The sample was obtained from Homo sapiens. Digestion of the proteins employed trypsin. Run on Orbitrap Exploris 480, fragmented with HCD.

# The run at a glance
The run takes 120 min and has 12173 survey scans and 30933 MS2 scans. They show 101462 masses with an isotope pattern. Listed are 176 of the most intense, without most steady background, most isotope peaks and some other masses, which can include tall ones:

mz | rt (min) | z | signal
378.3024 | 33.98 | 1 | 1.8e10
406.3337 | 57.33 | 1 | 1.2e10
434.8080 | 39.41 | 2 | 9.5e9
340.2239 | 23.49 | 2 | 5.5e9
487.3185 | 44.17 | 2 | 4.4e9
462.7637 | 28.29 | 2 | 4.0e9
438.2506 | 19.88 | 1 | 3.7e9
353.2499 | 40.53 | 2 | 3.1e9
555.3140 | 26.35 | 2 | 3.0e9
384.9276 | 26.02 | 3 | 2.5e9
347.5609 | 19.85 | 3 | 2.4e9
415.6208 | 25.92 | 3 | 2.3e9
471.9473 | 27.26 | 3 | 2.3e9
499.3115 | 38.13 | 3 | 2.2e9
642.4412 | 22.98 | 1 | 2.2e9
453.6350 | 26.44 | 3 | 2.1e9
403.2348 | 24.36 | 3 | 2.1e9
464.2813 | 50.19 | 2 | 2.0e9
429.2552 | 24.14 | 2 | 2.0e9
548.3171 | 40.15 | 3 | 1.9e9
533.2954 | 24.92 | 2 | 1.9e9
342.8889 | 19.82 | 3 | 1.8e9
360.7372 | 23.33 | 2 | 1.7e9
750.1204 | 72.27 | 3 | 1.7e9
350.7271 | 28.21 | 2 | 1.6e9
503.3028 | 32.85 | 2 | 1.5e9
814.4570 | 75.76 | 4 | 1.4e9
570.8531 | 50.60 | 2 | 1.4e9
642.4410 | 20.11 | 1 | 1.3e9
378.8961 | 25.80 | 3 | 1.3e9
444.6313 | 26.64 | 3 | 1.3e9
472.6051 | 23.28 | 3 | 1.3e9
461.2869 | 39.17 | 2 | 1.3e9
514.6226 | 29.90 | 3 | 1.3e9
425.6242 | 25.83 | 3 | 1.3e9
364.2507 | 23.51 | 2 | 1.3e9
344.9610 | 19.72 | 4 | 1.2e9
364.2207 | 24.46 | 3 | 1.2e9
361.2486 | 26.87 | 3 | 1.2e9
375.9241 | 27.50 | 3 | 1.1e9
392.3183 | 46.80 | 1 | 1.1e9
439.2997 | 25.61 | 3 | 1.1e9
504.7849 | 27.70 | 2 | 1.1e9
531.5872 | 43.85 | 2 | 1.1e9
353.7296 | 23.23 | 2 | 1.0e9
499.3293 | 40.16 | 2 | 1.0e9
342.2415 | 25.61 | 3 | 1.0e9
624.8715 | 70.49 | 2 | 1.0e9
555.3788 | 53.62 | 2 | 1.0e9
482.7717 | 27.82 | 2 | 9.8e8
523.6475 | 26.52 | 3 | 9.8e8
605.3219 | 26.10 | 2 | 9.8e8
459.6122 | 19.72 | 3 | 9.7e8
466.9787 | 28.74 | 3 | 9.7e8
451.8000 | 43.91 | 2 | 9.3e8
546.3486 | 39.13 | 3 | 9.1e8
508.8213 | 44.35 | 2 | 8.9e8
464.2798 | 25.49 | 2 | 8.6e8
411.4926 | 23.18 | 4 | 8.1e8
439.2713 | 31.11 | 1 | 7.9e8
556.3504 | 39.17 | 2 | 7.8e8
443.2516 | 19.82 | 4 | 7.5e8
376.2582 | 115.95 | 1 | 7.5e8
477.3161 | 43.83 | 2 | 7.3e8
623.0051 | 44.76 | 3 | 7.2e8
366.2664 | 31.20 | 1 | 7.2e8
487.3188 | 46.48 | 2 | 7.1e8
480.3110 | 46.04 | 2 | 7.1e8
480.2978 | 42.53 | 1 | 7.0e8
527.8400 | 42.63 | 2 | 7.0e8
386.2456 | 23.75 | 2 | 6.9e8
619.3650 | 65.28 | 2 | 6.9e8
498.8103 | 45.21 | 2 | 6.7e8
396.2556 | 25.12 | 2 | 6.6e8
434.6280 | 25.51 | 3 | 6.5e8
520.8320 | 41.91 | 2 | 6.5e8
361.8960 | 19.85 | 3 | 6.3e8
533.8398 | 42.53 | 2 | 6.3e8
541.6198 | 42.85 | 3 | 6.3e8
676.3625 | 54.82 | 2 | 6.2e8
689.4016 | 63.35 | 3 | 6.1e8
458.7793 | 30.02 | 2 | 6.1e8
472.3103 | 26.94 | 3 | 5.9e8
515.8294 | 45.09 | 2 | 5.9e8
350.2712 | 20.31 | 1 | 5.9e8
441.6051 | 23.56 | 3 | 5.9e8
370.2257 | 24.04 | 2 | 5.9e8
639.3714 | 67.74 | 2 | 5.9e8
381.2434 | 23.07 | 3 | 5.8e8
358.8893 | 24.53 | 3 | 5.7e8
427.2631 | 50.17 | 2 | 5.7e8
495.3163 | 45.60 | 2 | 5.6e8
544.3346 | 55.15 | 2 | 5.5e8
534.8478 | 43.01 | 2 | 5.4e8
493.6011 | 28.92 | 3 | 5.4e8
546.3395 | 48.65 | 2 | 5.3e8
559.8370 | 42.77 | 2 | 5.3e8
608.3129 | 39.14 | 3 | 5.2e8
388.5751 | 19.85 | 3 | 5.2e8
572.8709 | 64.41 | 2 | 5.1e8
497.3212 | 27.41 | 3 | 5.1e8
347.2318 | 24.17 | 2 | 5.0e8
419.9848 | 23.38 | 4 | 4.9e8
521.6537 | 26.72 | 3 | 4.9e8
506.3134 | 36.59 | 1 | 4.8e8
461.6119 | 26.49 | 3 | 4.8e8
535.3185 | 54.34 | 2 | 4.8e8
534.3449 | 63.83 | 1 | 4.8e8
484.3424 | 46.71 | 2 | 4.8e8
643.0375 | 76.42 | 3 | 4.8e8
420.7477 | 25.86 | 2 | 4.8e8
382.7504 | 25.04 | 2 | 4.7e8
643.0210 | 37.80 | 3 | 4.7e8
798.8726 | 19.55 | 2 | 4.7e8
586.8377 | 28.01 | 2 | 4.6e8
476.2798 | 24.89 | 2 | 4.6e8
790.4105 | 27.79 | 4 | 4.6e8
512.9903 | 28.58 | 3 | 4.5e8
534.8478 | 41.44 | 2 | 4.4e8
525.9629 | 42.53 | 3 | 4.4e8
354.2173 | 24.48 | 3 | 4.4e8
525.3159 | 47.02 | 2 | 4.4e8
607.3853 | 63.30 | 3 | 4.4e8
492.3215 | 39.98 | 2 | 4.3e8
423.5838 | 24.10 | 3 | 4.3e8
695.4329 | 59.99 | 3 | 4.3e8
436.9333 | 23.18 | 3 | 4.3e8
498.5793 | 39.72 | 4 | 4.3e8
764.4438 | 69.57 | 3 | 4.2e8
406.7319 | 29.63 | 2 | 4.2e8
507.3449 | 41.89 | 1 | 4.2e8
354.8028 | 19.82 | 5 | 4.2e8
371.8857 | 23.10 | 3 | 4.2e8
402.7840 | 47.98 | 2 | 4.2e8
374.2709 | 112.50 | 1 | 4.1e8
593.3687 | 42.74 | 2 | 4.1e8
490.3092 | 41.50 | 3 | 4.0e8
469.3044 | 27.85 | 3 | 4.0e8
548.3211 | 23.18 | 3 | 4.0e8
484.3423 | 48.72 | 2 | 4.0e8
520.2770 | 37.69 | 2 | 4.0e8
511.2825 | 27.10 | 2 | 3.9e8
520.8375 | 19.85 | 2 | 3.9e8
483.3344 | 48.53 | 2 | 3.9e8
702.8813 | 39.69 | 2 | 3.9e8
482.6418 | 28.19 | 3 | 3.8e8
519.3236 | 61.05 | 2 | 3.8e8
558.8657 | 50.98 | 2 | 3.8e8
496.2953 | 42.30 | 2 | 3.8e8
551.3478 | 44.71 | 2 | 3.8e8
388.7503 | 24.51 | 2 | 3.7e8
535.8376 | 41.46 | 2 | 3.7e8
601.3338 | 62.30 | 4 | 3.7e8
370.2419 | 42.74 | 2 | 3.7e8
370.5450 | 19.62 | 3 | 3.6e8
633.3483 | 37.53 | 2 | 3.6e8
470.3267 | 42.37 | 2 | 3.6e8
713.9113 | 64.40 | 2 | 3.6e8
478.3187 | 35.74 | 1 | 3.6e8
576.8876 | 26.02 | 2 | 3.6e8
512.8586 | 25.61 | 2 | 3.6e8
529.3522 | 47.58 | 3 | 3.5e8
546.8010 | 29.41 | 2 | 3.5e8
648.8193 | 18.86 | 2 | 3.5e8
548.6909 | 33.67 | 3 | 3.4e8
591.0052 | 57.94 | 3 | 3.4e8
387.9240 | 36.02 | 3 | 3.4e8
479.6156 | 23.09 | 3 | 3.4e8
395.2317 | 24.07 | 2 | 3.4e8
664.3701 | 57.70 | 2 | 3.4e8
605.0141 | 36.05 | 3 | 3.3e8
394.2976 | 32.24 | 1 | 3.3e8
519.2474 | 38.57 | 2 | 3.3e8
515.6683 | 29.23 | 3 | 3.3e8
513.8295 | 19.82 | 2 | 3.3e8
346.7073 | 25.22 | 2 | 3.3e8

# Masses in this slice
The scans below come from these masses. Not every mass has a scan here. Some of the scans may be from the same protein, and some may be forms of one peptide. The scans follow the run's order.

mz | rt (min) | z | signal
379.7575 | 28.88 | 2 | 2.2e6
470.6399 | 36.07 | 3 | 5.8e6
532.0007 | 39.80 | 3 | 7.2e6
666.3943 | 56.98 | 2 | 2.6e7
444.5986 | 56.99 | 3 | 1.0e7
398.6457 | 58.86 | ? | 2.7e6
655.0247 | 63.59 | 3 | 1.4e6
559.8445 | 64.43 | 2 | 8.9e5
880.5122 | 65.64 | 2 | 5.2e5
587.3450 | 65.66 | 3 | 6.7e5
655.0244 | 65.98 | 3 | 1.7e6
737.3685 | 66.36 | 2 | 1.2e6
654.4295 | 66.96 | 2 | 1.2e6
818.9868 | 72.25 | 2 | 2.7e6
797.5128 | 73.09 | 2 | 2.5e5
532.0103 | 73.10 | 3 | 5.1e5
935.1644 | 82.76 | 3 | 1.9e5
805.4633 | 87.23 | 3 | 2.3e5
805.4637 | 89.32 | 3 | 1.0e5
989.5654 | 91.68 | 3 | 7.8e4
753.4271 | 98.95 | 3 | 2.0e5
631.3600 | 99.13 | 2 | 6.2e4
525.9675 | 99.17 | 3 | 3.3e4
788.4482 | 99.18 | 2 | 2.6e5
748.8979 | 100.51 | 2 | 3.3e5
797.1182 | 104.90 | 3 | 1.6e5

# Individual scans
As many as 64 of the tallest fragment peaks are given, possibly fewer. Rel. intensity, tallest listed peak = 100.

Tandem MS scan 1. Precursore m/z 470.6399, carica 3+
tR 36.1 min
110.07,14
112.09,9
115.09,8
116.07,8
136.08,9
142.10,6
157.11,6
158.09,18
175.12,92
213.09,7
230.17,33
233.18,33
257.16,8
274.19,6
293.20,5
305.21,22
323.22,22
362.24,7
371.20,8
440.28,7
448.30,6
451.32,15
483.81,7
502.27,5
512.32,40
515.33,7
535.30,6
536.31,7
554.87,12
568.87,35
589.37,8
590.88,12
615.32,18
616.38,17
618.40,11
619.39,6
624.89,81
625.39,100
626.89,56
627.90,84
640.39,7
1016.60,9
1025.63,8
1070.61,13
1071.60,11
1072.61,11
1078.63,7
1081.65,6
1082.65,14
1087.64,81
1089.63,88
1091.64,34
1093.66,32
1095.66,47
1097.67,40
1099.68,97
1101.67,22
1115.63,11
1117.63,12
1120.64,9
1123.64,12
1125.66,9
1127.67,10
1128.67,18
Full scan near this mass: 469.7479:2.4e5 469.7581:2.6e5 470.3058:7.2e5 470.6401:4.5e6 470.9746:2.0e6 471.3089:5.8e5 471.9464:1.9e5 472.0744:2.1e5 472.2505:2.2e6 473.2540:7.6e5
What it could be:
#1 (tmtpro)-GK(tmtpro)TAGLVR 99%
Source protein: Inter-alpha-trypsin inhibitor heavy chain H2 (ITIH2, P19823)
Fragment ions:
112.09	R-NH3 immonium
157.11	y(1)-H2O
158.09	y(1)-NH3
175.12	y(1)
257.16	y(2)-NH3
274.19	y(2)
305.21	cleaved tag
362.24	b(1)
448.30	b(3)^2
483.81	b(4)^2
512.32	b(5)^2
515.33	y(5)
568.87	b(6)^2
616.38	y(6)
618.40	b(7)^2

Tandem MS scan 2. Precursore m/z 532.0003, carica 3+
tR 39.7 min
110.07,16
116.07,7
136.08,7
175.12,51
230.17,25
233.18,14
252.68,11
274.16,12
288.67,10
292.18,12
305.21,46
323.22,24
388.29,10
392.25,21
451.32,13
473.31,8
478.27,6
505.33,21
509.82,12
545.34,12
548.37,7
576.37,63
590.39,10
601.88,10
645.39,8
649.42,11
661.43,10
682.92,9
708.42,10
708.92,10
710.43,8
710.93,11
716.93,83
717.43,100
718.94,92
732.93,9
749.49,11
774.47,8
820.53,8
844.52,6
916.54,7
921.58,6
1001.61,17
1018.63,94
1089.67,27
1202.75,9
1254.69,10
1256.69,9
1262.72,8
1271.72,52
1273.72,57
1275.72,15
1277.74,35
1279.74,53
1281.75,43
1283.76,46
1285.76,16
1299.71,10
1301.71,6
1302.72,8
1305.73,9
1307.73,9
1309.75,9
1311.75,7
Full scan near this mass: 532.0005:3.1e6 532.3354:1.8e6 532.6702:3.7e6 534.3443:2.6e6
What it could be:
#1 (tmtpro)-SLAPTAAAK(tmtpro)R 99%
Source protein: Inter-alpha-trypsin inhibitor heavy chain H2 (ITIH2, P19823)
Fragment ions:
175.12	y(1)
305.21	cleaved tag
392.25	b(1)
505.33	b(2)
509.82	y(7)^2
545.34	y(8)^2
548.37	a(3)
576.37	b(3)
590.39	y(2)-NH3
601.88	y(9)^2
661.43	y(3)-NH3
749.49	y(4)
774.47	b(5)
820.53	y(5)
844.52	int PTAAAK(tmtpro)
916.54	b(7)
921.58	y(6)
1001.61	y(7)-NH3
1018.63	y(7)
1089.67	y(8)
1202.75	y(9)

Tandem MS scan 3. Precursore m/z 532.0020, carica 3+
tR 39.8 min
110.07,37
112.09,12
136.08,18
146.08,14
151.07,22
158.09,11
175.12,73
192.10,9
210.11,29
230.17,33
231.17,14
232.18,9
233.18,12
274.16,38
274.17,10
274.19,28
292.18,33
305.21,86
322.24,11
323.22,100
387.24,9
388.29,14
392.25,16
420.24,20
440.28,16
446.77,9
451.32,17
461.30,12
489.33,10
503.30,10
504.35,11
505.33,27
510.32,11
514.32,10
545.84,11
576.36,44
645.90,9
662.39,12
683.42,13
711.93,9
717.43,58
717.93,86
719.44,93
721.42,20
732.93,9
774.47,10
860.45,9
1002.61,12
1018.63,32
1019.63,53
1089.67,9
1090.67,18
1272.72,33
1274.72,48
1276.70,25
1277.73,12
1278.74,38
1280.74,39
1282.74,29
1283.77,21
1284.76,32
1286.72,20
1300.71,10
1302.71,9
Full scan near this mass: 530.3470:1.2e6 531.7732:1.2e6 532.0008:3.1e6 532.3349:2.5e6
The same precursor as scan 2 and at about the same time. Shared peaks include that scan's b(1), b(2), b(3), b(5), y(1), y(7) and y(8).
What it could be:
#1 (tmtpro)-SLAPTAAAK(tmtpro)R 90%
Source protein: Inter-alpha-trypsin inhibitor heavy chain H2 (ITIH2, P19823)
Fragment ions:
112.09	R-NH3 immonium
158.09	y(1)-NH3
175.12	y(1)
305.21	cleaved tag
392.25	b(1)
505.33	b(2)
576.36	b(3)
774.47	b(5)
1018.63	y(7)
1089.67	y(8)

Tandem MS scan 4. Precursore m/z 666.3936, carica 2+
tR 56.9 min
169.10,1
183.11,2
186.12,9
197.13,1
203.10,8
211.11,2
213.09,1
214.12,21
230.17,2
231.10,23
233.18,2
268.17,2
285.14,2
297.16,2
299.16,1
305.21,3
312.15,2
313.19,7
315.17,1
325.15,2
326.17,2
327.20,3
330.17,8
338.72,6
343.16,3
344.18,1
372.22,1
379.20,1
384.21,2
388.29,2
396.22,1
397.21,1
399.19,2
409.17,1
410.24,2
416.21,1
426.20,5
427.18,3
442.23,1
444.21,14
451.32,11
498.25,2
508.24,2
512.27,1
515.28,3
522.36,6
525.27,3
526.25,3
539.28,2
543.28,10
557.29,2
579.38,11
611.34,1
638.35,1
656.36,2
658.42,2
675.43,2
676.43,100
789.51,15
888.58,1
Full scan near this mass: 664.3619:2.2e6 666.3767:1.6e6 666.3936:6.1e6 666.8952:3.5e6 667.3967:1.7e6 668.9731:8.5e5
What it could be:
#1 TEVNVLPGAK(tmtpro) 99%
Source protein: Inter-alpha-trypsin inhibitor heavy chain H2 (ITIH2, P19823)
Fragment ions:
186.12	int VN-CO
203.10	a(2)
213.09	b(2)-H2O
214.12	int VN
231.10	b(2)
268.17	int LPG
305.21	cleaved tag
312.15	b(3)-H2O
313.19	int VNV
325.15	int EVN-H2O
327.20	int NVL
330.17	b(3)
343.16	int EVN
416.21	a(4)
426.20	b(4)-H2O
427.18	b(4)-NH3
442.23	int EVNV
444.21	b(4)
451.32	y(1)
515.28	a(5)
522.36	y(2)
525.27	b(5)-H2O
526.25	b(5)-NH3
543.28	b(5)
579.38	y(3)
638.35	b(6)-H2O
656.36	b(6)
658.42	y(4)-H2O
676.43	y(4)
789.51	y(5)
888.58	y(6)

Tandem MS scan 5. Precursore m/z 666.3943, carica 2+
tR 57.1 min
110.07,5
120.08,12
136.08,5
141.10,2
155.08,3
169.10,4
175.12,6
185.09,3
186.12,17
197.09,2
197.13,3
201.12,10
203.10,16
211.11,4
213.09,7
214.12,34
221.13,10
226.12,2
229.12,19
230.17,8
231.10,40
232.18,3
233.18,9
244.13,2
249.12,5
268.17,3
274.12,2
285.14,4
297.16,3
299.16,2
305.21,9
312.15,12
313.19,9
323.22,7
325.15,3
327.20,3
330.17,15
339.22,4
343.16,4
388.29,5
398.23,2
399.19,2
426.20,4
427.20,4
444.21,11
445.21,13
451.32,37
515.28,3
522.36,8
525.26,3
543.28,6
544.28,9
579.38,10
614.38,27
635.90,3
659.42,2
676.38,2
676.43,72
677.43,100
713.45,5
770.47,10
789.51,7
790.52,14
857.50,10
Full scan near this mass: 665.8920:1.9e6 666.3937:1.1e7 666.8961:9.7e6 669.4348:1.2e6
Same precursor as scan 4 and at about the same time. The peaks in common include scan 4's b(3), b(4), b(5), y(1), y(2), y(3), y(4) and y(5).
What it could be:
#1 TEVNVLPGAK(tmtpro) 99%
Source protein: Inter-alpha-trypsin inhibitor heavy chain H2 (ITIH2, P19823)
Fragment ions:
203.10	a(2)
213.09	b(2)-H2O
226.12	int PGA
231.10	b(2)
268.17	int LPG
305.21	cleaved tag
312.15	b(3)-H2O
313.19	int VNV
325.15	int EVN-H2O
327.20	int NVL
330.17	b(3)
343.16	int EVN
426.20	b(4)-H2O
444.21	b(4)
451.32	y(1)
515.28	a(5)
522.36	y(2)
525.26	b(5)-H2O
543.28	b(5)
579.38	y(3)
676.43	y(4)
789.51	y(5)

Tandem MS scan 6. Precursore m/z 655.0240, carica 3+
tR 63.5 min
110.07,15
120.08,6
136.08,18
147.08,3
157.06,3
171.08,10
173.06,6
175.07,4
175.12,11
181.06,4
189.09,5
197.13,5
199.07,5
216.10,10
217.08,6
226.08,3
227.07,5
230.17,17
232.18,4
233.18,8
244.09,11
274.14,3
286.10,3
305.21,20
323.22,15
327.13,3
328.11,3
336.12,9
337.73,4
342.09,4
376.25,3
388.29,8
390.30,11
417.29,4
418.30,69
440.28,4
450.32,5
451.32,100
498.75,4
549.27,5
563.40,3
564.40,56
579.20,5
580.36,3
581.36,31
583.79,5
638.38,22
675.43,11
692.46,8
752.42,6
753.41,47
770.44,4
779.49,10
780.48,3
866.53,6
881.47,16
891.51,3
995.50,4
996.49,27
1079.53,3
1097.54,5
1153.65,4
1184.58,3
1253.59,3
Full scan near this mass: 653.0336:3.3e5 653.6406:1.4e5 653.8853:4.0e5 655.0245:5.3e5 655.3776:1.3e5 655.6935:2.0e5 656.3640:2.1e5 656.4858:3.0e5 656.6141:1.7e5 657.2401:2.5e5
What it could be:
#1 (tmtpro)-IYGN(deam)QDTSSQLK(tmtpro) 90%
#2 (tmtpro)-IYGNQ(deam)DTSSQLK(tmtpro) 10%
Source protein: Inter-alpha-trypsin inhibitor heavy chain H2 (ITIH2, P19823)
Fragment ions under the best match:
136.08	Y immonium
147.08	int SS-CO
157.06	int SS-H2O
171.08	int TS-H2O
173.06	int GN(deam)
175.07	int SS
189.09	int TS
199.07	int DT-H2O
216.10	int SQ
217.08	int DT
244.09	int N(deam)Q
305.21	cleaved tag
336.12	int YGN(deam)
390.30	a(1)
418.30	b(1)
451.32	y(1)
564.40	y(2)
581.36	b(2)
638.38	b(3)
675.43	y(3)-NH3
692.46	y(3)
753.41	b(4)
779.49	y(4)
866.53	y(5)
881.47	b(5)
996.49	b(6)
1079.53	b(7)-H2O
1097.54	b(7)
1184.58	b(8)
1253.59	b(9)-H2O

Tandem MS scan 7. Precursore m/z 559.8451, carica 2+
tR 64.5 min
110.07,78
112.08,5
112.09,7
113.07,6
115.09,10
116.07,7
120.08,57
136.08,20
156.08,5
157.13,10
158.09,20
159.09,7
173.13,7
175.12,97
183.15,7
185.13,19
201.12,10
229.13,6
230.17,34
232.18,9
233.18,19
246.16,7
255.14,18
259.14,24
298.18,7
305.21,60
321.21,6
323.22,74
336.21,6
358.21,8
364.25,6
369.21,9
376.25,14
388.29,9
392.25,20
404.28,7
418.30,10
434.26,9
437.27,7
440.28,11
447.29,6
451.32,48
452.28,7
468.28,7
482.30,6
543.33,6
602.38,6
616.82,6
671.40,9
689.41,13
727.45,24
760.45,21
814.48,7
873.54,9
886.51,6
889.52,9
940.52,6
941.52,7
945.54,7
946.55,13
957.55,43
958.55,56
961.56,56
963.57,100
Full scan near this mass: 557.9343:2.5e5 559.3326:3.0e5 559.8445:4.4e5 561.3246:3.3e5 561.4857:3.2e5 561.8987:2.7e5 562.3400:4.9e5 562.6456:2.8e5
What it could be:
#1 (tmtpro)-SPLSALAR 98%
Source protein: Myb-binding protein 1A (MYBBP1A, Q9BQG0)
Fragment ions:
112.09	R-NH3 immonium
158.09	y(1)-NH3
175.12	y(1)
229.13	y(2)-NH3
246.16	y(2)
305.21	cleaved tag
364.25	a(1)
392.25	b(1)
602.38	b(3)
671.40	b(4)-H2O
689.41	b(4)
727.45	y(7)
760.45	b(5)
873.54	b(6)

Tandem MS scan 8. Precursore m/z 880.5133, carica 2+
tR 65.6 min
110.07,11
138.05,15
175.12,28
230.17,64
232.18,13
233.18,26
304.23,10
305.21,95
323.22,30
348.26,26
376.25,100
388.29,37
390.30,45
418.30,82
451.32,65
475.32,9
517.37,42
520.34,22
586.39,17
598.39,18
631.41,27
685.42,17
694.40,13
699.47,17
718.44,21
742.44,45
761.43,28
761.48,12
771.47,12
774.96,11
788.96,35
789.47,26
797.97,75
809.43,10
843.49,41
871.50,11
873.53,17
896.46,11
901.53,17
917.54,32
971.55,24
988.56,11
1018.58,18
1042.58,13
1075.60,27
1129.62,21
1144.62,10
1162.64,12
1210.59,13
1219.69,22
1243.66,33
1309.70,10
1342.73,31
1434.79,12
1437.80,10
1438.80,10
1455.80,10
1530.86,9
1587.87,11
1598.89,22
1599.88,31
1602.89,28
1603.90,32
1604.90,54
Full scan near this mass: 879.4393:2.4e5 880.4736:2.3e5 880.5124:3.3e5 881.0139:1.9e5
What it could be:
#1 (tmtpro)-IVNSAQTGSFK(tmtpro) 99%
Source protein: ATP synthase F(0) complex subunit g, mitochondrial (ATP5MG, O75964)
Fragment ions:
305.21	cleaved tag
390.30	a(1)
418.30	b(1)
451.32	y(1)
517.37	b(2)
598.39	y(2)
631.41	b(3)
685.42	y(3)
718.44	b(4)
742.44	y(4)
761.48	a(5)
771.47	b(5)-H2O
789.47	b(5)
843.49	y(5)
871.50	prec-H2O^2
917.54	b(6)
971.55	y(6)
1018.58	b(7)
1042.58	y(7)
1075.60	b(8)
1129.62	y(8)
1144.62	b(9)-H2O
1162.64	b(9)
1243.66	y(9)
1309.70	b(10)
1342.73	y(10)

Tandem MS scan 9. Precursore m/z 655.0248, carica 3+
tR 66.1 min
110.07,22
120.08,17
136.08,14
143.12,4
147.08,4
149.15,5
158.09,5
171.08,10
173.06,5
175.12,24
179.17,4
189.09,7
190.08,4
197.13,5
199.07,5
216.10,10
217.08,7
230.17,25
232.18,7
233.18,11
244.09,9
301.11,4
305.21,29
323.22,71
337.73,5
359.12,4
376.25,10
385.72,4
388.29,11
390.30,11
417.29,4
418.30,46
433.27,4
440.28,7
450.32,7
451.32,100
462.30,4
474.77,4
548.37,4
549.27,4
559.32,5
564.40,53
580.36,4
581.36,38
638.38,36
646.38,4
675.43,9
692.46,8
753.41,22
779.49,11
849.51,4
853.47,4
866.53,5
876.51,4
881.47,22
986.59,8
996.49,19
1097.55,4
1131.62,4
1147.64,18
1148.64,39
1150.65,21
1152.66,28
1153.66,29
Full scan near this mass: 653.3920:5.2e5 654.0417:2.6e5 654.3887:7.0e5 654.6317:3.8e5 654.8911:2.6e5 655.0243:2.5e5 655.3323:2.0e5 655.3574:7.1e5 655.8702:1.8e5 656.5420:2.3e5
Same precursor as scan 6, but 3 min later. Recurring here: that scan's b(5), b(6), b(7), y(1), y(2), y(3), y(4) and y(5).
What it could be:
#1 (tmtpro)-IYGN(deam)QDTSSQLK(tmtpro) 98%
Source protein: Inter-alpha-trypsin inhibitor heavy chain H2 (ITIH2, P19823)
Fragment ions:
136.08	Y immonium
171.08	int TS-H2O
173.06	int GN(deam)
189.09	int TS
199.07	int DT-H2O
216.10	int SQ
217.08	int DT
244.09	int N(deam)Q
301.11	int GN(deam)Q
305.21	cleaved tag
359.12	int N(deam)QD
390.30	a(1)
418.30	b(1)
451.32	y(1)
564.40	y(2)
581.36	b(2)
638.38	b(3)
675.43	y(3)-NH3
692.46	y(3)
753.41	b(4)
779.49	y(4)
853.47	a(5)
866.53	y(5)
881.47	b(5)
996.49	b(6)
1097.55	b(7)

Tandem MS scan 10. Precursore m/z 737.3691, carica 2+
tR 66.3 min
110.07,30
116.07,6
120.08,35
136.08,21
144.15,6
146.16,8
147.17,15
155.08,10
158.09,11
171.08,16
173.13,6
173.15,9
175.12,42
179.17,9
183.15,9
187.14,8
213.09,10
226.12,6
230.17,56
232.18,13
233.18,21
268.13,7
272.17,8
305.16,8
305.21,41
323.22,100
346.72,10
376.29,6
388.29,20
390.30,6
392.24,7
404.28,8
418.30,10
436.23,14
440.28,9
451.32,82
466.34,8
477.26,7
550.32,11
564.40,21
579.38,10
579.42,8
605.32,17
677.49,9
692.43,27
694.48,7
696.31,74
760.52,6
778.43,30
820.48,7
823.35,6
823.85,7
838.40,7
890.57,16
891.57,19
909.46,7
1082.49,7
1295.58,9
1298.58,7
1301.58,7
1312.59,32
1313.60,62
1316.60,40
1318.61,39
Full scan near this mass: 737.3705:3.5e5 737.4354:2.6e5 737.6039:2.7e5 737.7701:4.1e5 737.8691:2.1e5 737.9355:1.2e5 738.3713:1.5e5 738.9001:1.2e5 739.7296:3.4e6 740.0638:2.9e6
What it could be:
#1 (tmtpro)-SSALDMENFR 99%
Source protein: Inter-alpha-trypsin inhibitor heavy chain H2 (ITIH2, P19823)
Fragment ions:
120.08	F immonium
158.09	y(1)-NH3
175.12	y(1)
305.16	y(2)-NH3
305.21	cleaved tag
392.24	b(1)
436.23	y(3)
550.32	b(3)
696.31	y(5)
778.43	b(5)
909.46	b(6)
1082.49	y(9)

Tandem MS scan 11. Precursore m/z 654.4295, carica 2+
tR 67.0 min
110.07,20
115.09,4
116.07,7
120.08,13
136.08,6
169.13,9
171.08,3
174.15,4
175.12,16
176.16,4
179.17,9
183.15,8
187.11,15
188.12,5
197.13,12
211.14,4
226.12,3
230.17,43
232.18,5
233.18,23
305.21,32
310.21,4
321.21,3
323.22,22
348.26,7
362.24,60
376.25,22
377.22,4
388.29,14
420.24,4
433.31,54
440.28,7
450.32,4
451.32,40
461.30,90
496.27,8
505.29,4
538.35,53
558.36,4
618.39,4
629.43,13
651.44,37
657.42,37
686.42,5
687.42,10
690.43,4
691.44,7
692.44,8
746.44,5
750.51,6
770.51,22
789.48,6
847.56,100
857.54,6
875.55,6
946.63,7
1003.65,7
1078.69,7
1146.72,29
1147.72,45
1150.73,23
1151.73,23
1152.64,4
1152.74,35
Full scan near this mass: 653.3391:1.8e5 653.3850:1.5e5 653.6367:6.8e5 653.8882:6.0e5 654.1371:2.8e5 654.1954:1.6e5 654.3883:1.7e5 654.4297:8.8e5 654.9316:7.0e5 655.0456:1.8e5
What it could be:
#1 (tmtpro)-GVPVISK(tmtpro) 99%
Source protein: Inter-alpha-trypsin inhibitor heavy chain H2 (ITIH2, P19823)
Fragment ions:
169.13	int VP-CO
197.13	int VP
305.21	cleaved tag
310.21	int PVI
362.24	b(1)
433.31	a(2)
451.32	y(1)
461.30	b(2)
538.35	y(2)
558.36	b(3)
629.43	a(4)
651.44	y(3)
657.42	b(4)
750.51	y(4)
770.51	b(5)
847.56	y(5)
857.54	b(6)
946.63	y(6)

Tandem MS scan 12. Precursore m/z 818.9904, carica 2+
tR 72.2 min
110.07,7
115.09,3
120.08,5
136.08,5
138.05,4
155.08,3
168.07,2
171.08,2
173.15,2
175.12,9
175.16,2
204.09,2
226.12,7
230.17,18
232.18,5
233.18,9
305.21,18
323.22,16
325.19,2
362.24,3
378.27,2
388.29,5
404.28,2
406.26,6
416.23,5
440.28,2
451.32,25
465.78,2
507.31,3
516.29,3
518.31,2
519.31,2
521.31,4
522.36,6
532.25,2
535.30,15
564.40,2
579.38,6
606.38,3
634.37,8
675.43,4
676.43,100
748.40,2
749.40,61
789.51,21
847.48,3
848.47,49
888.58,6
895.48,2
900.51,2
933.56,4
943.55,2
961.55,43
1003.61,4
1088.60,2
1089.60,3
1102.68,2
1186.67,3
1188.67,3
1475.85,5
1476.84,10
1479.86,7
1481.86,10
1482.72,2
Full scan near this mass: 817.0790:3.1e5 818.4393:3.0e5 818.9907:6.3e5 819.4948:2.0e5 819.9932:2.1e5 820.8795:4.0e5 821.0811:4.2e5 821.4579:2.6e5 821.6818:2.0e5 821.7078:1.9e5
Compared with scan 5, this peptide measures about 305.19 Da heavier. The peaks in common include scan 5's y(1), y(2), y(3), y(4) and y(5). Moved by the same mass: scan 5's b(4) to 749.40, b(5) to 848.47.
What it could be:
#1 (tmtpro)-TEVN(deam)VLPGAK(tmtpro) 99%
Source protein: Inter-alpha-trypsin inhibitor heavy chain H2 (ITIH2, P19823)
Fragment ions:
155.08	int PG
226.12	int PGA
305.21	cleaved tag
378.27	a(1)
406.26	b(1)
451.32	y(1)
507.31	a(2)
522.36	y(2)
535.30	b(2)
579.38	y(3)
606.38	a(3)
634.37	b(3)
676.43	y(4)
749.40	b(4)
789.51	y(5)
848.47	b(5)
888.58	y(6)
933.56	a(6)
943.55	b(6)-H2O
961.55	b(6)
1003.61	y(7)
1102.68	y(8)
1186.67	b(9)

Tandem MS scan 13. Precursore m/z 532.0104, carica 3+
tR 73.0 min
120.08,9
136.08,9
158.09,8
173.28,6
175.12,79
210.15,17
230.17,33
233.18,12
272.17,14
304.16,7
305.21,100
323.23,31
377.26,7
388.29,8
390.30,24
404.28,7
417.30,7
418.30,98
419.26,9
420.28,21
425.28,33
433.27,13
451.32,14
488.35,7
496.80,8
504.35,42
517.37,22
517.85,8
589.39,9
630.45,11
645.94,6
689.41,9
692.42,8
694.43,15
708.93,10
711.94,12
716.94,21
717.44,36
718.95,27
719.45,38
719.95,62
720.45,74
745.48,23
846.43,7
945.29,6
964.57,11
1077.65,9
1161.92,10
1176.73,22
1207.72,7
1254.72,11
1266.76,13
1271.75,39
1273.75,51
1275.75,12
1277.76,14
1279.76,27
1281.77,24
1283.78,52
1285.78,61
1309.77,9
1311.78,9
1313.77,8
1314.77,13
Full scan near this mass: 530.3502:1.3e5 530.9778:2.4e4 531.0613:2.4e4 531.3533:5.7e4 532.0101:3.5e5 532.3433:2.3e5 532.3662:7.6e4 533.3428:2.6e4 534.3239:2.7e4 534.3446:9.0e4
What it could be:
#1 (tmtpro)-IVLDK(tmtpro)LER 99%
Source protein: GTP cyclohydrolase 1 feedback regulatory protein (GCHFR, P30047)
Fragment ions:
158.09	y(1)-NH3
175.12	y(1)
304.16	y(2)
305.21	cleaved tag
390.30	a(1)
418.30	b(1)
425.28	y(4)^2
517.37	b(2)
589.39	b(5)^2
630.45	b(3)
645.94	b(6)^2
745.48	b(4)
964.57	y(5)
1077.65	y(6)
1176.73	y(7)

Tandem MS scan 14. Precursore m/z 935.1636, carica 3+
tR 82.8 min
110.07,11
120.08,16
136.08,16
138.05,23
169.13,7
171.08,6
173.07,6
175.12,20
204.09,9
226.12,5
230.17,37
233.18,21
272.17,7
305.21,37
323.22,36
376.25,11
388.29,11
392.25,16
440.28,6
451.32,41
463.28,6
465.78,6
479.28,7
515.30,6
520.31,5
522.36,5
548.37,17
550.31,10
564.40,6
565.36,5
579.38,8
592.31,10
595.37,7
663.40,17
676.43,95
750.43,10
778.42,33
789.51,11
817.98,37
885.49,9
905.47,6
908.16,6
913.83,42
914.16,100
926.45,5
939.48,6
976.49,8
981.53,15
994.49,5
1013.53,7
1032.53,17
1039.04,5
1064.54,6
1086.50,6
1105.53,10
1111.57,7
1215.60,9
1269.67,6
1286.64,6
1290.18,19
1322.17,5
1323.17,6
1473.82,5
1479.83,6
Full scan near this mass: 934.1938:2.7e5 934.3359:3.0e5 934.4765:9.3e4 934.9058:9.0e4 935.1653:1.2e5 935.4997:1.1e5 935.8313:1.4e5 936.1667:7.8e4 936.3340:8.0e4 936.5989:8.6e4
Relative to scan 12, this peptide measures about 1166.50 Da heavier. The peaks in common include that scan's y(1), y(2), y(3), y(4) and y(5).
What it could be:
#1 (tmtpro)-SSALDM(ox)EN(deam)FRTEVNVLPGAK(tmtpro) 90%
#2 (tmtpro)-SSALDM(ox)ENFRTEVN(deam)VLPGAK(tmtpro) 5%
Source protein: Inter-alpha-trypsin inhibitor heavy chain H2 (ITIH2, P19823)
Fragment ions under the best match:
120.08	F immonium
226.12	int PGA
305.21	cleaved tag
392.25	b(1)
451.32	y(1)
479.28	b(2)
522.36	y(2)
550.31	b(3)
579.38	y(3)
663.40	b(4)
676.43	y(4)
750.43	a(5)
778.42	b(5)
789.51	y(5)
817.98	y(12)^2
913.83	prec-CH4SO^3
914.16	prec-CH4SO^3+i
981.53	y(15)-CH4SO^2
1013.53	y(15)^2
1064.54	b(16)^2
1105.53	b(8)-CH4SO

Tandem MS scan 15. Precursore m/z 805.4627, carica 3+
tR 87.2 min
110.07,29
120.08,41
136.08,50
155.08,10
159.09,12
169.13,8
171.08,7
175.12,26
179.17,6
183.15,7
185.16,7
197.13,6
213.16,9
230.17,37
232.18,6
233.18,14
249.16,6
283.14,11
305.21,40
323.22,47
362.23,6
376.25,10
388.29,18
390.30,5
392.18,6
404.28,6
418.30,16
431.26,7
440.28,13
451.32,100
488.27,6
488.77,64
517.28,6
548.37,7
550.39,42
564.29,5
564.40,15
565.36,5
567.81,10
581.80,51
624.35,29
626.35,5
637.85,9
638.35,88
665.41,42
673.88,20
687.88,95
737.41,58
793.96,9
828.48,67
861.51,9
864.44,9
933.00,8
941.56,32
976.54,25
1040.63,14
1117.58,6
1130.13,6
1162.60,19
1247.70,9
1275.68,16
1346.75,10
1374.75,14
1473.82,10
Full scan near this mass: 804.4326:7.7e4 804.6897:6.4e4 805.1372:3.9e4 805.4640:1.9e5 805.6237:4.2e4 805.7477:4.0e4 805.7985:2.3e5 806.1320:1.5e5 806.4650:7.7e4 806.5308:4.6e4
What it could be:
#1 (tmtpro)-RETAVDGELVVLYDVK(tmtpro) 99%
Source protein: Inter-alpha-trypsin inhibitor heavy chain H2 (ITIH2, P19823)
Fragment ions:
136.08	Y immonium
185.16	int LV-CO
213.16	int LV
305.21	cleaved tag
392.18	int LYD
431.26	b(5)^2
451.32	y(1)
488.77	b(6)^2
517.28	b(7)^2
550.39	y(2)
581.80	b(8)^2
638.35	b(9)^2
665.41	y(3)
687.88	b(10)^2
737.41	b(11)^2
793.96	b(12)^2
828.48	y(4)
861.51	b(5)
933.00	b(14)^2
941.56	y(5)
976.54	b(6)
1040.63	y(6)
1162.60	b(8)
1275.68	b(9)
1346.75	a(10)
1374.75	b(10)
1473.82	b(11)

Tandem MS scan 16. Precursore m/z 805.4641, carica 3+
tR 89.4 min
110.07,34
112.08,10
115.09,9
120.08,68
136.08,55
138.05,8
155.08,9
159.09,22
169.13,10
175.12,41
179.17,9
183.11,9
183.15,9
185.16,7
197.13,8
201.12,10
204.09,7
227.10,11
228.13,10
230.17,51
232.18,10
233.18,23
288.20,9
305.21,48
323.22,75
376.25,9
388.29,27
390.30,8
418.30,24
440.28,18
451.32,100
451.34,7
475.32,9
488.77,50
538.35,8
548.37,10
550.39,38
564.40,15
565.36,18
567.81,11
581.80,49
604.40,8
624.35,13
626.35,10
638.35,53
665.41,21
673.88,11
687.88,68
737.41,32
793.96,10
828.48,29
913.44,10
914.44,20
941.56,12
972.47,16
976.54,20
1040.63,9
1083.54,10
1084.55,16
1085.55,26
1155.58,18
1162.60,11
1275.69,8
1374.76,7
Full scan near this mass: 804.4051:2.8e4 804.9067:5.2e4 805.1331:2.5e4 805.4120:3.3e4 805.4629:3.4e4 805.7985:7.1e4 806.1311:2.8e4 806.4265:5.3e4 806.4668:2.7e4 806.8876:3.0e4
Same precursor as scan 15, but 2 min later. Shared peaks include that scan's b(11)^2, b(12)^2, y(1), y(2), y(3), y(4), y(5) and y(6).
What it could be:
#1 (tmtpro)-RETAVDGELVVLYDVK(tmtpro) 99%
Source protein: Inter-alpha-trypsin inhibitor heavy chain H2 (ITIH2, P19823)
Fragment ions:
136.08	Y immonium
305.21	cleaved tag
451.32	y(1)
488.77	b(6)^2
550.39	y(2)
581.80	b(8)^2
638.35	b(9)^2
665.41	y(3)
687.88	b(10)^2
737.41	b(11)^2
793.96	b(12)^2
828.48	y(4)
941.56	y(5)
976.54	b(6)
1040.63	y(6)
1162.60	b(8)
1275.69	b(9)
1374.76	b(10)

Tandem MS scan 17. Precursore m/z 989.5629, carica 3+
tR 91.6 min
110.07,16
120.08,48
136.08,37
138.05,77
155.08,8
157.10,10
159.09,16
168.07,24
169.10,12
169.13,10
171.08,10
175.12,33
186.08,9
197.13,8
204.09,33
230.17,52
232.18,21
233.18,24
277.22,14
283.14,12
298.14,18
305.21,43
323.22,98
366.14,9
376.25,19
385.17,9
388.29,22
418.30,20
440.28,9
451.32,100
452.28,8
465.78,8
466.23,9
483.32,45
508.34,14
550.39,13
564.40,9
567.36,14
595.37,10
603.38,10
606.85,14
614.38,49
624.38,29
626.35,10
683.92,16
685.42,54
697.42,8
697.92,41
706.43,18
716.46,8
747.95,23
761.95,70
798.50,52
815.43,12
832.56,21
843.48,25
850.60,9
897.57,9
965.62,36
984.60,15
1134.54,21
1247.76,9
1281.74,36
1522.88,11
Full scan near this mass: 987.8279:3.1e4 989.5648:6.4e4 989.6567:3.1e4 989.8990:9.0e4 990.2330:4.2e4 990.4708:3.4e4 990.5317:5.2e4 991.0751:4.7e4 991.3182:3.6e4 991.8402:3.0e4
What it could be:
#1 (tmtpro)-LK(tmtpro)DPANFQYPAESVLAYK(tmtpro) 99%
Source protein: NAD(P)H dehydrogenase [quinone] 1 (NQO1, P15559)
Fragment ions:
120.08	F immonium
136.08	Y immonium
169.10	int PA
283.14	int PAN
298.14	int PAE
305.21	cleaved tag
385.17	int PAES
418.30	b(1)
451.32	y(1)
483.32	b(3)^2
567.36	b(5)^2
614.38	y(2)
624.38	b(6)^2
685.42	y(3)
697.92	b(7)^2
761.95	b(8)^2
798.50	y(4)
843.48	b(9)^2
850.60	b(2)
897.57	y(5)
965.62	b(3)
984.60	y(6)
1247.76	b(6)
1281.74	y(9)
1522.88	b(8)

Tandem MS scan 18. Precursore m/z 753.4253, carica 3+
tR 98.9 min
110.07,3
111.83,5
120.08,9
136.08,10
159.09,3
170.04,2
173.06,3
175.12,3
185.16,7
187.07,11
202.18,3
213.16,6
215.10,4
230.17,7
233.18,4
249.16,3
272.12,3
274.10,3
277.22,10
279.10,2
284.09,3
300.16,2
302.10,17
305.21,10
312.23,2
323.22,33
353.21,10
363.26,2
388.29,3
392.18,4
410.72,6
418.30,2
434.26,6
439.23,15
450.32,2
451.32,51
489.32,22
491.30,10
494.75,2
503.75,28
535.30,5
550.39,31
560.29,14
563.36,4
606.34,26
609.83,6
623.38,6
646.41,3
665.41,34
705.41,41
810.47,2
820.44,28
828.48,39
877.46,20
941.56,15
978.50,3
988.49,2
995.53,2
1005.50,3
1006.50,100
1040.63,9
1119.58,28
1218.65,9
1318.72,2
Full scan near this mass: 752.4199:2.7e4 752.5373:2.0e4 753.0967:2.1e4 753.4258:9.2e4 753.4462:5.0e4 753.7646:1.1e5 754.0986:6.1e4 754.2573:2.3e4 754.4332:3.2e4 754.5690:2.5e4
Against scan 15, this peptide measures about 156.11 Da lighter. The peaks in common include scan 15's y(1), y(2), y(3), y(4), y(5) and y(6). Moved by the same mass: that scan's b(5) to 705.41 (b(4) here), b(6) to 820.44 (b(5) here), b(8) to 1006.50 (b(7) here), b(9) to 1119.58 (b(8) here), b(10) to 1218.65 (b(9) here).
What it could be:
#1 (tmtpro)-ETAVDGELVVLYDVK(tmtpro) 90%
Source protein: Inter-alpha-trypsin inhibitor heavy chain H2 (ITIH2, P19823)
Fragment ions:
136.08	Y immonium
173.06	int DG
185.16	int LV-CO
187.07	int GE
213.16	int LV
215.10	int VD
272.12	int VDG
279.10	int YD
284.09	int DGE-H2O
300.16	int GEL
302.10	int DGE
305.21	cleaved tag
312.23	int LVV
392.18	int LYD
434.26	b(1)
451.32	y(1)
535.30	b(2)
550.39	y(2)
606.34	b(3)
665.41	y(3)
705.41	b(4)
810.47	y(4)-H2O
820.44	b(5)
828.48	y(4)
877.46	b(6)
941.56	y(5)
978.50	a(7)
988.49	b(7)-H2O
1006.50	b(7)
1040.63	y(6)
1119.58	b(8)
1218.65	b(9)

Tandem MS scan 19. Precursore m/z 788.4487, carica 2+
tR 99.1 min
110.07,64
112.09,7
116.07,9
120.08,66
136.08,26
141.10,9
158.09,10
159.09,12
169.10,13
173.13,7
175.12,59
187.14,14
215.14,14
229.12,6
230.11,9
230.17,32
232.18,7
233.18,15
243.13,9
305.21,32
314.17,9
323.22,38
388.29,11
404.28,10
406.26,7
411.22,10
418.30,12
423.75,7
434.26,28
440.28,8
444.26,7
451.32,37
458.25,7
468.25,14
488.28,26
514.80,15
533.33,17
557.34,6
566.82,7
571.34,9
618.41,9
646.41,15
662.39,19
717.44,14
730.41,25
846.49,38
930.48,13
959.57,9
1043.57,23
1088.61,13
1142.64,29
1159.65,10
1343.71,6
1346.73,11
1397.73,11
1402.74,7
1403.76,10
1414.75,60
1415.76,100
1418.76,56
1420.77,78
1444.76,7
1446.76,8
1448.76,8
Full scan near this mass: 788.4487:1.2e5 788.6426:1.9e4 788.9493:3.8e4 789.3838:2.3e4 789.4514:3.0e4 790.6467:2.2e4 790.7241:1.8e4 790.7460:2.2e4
What it could be:
#1 (tmtpro)-EVLAELEALER 99%
Source protein: Phosphoenolpyruvate carboxykinase [GTP], mitochondrial (PCK2, Q16822)
Fragment ions:
112.09	R-NH3 immonium
158.09	y(1)-NH3
175.12	y(1)
305.21	cleaved tag
314.17	int LAE
406.26	a(1)
434.26	b(1)
488.28	y(4)
533.33	b(2)
618.41	a(3)
646.41	b(3)
730.41	y(6)
846.49	b(5)
930.48	y(8)
959.57	b(6)
1043.57	y(9)
1088.61	b(7)
1142.64	y(10)
1159.65	b(8)

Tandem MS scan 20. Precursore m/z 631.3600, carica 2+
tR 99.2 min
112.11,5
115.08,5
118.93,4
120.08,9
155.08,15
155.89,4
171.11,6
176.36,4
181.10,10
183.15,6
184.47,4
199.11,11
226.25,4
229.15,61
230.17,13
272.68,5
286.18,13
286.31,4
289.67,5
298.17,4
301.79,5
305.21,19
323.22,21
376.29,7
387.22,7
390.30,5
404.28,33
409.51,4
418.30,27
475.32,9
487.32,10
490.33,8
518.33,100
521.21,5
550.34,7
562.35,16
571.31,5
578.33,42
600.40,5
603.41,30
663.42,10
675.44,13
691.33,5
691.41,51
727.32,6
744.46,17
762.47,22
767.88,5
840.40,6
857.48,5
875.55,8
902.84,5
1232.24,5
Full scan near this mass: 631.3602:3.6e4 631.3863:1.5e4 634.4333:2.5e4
What it could be:
#1 (tmtpro)-LC(cam)IPSTGPL 99%
Source protein: Granulysin (GNLY, P22749)
Fragment ions:
229.15	y(2)
286.18	y(3)
298.17	int IPS
305.21	cleaved tag
387.22	y(4)
390.30	a(1)
418.30	b(1)
550.34	a(2)
571.31	y(6)
578.33	b(2)
663.42	a(3)
691.41	b(3)
857.48	b(5)-H2O

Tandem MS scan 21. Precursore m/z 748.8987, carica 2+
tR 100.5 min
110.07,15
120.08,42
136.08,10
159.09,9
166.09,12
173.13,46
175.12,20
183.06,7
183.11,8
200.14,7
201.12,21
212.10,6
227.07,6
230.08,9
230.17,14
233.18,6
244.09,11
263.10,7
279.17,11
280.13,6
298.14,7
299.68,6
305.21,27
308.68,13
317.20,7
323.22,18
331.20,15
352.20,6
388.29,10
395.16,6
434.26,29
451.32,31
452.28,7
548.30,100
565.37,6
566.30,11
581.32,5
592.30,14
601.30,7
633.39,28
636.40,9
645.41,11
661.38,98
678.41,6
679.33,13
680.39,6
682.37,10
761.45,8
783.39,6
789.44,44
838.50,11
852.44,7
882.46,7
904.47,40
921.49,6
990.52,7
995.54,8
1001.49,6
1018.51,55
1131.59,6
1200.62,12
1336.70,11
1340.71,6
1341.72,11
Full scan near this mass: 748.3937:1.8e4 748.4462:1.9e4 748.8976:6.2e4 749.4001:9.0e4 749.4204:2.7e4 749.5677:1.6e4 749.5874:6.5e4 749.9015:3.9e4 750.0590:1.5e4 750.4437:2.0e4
What it could be:
#1 (tmtpro)-ENIQDNISLF 99%
Source protein: Inter-alpha-trypsin inhibitor heavy chain H2 (ITIH2, P19823)
Fragment ions:
120.08	F immonium
166.09	y(1)
173.13	int IS-CO
183.11	int IS-H2O
201.12	int IS
230.08	int DN
244.09	int QD
279.17	y(2)
305.21	cleaved tag
434.26	b(1)
548.30	b(2)
633.39	a(3)
661.38	b(3)
761.45	a(4)
789.44	b(4)
904.47	b(5)
990.52	a(6)
1001.49	b(6)-NH3
1018.51	b(6)
1131.59	b(7)
1200.62	b(8)-H2O

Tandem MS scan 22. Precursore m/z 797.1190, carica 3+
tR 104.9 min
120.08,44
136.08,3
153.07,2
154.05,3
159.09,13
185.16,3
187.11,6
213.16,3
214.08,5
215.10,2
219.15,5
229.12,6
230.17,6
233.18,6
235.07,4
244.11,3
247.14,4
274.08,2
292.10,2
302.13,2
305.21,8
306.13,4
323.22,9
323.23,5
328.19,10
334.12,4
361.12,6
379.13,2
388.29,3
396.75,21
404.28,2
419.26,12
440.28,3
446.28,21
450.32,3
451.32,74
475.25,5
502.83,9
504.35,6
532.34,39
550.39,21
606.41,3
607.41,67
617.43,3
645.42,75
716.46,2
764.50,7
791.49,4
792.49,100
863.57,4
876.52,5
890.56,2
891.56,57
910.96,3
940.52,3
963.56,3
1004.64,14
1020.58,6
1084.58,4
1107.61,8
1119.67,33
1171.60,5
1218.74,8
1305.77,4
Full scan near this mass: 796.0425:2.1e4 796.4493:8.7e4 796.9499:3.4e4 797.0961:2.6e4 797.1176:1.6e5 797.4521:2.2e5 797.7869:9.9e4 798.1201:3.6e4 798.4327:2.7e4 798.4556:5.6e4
What it could be:
#1 (tmtpro)-NILFVIDVSGSM(ox)WGVK(tmtpro) 99%
Source protein: Inter-alpha-trypsin inhibitor heavy chain H2 (ITIH2, P19823)
Fragment ions:
120.08	F immonium
159.09	W immonium
185.16	int VI-CO
187.11	int VS
213.16	int VI
215.10	int DV
219.15	int FV-CO
229.12	int ID
235.07	int SM(ox)
244.11	int WG
247.14	int FV
274.08	int GSM(ox)-H2O
292.10	int GSM(ox)
302.13	int DVS
305.21	cleaved tag
306.13	int M(ox)W-CO
328.19	int VID
334.12	int M(ox)W
379.13	int SGSM(ox)
419.26	b(1)
451.32	y(1)
475.25	int FVID
504.35	a(2)
532.34	b(2)
550.39	y(2)
607.41	y(3)
617.43	a(3)
645.42	b(3)
764.50	a(4)
792.49	b(4)
863.57	a(5)
876.52	y(5)-CH4SO
891.56	b(5)
940.52	y(5)
963.56	y(6)-CH4SO
1004.64	b(6)
1020.58	y(7)-CH4SO
1084.58	y(7)
1107.61	y(8)-CH4SO
1119.67	b(7)
1171.60	y(8)
1218.74	b(8)
1305.77	b(9)

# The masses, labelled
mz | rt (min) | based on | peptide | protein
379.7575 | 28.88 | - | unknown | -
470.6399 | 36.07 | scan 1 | (tmtpro)-GK(tmtpro)TAGLVR | ITIH2
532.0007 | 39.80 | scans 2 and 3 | (tmtpro)-SLAPTAAAK(tmtpro)R | ITIH2
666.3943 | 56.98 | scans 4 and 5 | TEVNVLPGAK(tmtpro) | ITIH2
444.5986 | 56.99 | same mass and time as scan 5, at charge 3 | TEVNVLPGAK(tmtpro) | ITIH2
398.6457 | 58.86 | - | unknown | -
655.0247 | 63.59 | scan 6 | (tmtpro)-IYGN(deam)QDTSSQLK(tmtpro) (site uncertain) | ITIH2
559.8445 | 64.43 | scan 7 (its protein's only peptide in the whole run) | (tmtpro)-SPLSALAR | MYBBP1A (rests on one peptide)
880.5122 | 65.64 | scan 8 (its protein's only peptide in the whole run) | (tmtpro)-IVNSAQTGSFK(tmtpro) | ATP5MG (rests on one peptide)
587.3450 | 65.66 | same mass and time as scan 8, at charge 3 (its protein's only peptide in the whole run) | (tmtpro)-IVNSAQTGSFK(tmtpro) | ATP5MG (rests on one peptide)
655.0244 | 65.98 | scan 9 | (tmtpro)-IYGN(deam)QDTSSQLK(tmtpro) | ITIH2
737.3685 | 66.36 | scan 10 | (tmtpro)-SSALDMENFR | ITIH2
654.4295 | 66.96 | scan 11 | (tmtpro)-GVPVISK(tmtpro) | ITIH2
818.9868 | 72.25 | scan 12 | (tmtpro)-TEVN(deam)VLPGAK(tmtpro) | ITIH2
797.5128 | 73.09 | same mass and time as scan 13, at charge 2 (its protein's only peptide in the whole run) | (tmtpro)-IVLDK(tmtpro)LER | GCHFR (rests on one peptide)
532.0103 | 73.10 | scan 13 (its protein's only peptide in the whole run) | (tmtpro)-IVLDK(tmtpro)LER | GCHFR (rests on one peptide)
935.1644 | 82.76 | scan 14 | (tmtpro)-SSALDM(ox)EN(deam)FRTEVNVLPGAK(tmtpro) (site uncertain) | ITIH2
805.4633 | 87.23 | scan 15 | (tmtpro)-RETAVDGELVVLYDVK(tmtpro) | ITIH2
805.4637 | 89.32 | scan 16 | (tmtpro)-RETAVDGELVVLYDVK(tmtpro) | ITIH2
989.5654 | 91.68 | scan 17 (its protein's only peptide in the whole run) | (tmtpro)-LK(tmtpro)DPANFQYPAESVLAYK(tmtpro) | NQO1 (rests on one peptide)
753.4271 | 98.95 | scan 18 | (tmtpro)-ETAVDGELVVLYDVK(tmtpro) | ITIH2
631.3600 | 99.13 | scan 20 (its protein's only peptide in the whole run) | (tmtpro)-LC(cam)IPSTGPL | GNLY (rests on one peptide)
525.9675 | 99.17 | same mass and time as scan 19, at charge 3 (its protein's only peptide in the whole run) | (tmtpro)-EVLAELEALER | PCK2 (rests on one peptide)
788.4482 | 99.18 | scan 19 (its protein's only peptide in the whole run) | (tmtpro)-EVLAELEALER | PCK2 (rests on one peptide)
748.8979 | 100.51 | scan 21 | (tmtpro)-ENIQDNISLF | ITIH2
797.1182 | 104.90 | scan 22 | (tmtpro)-NILFVIDVSGSM(ox)WGVK(tmtpro) | ITIH2

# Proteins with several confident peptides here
- Scans 1, 2, 3, 4, 5, 6, 9, 10, 11, 12, 14, 15, 16, 18, 21 and 22: 11 peptides of Inter-alpha-trypsin inhibitor heavy chain H2 (ITIH2, P19823). These scans cover residues 149-176, 236-242, 265-280, 310-325, 440-449, 476-487 and 597-606 of its 946 residues.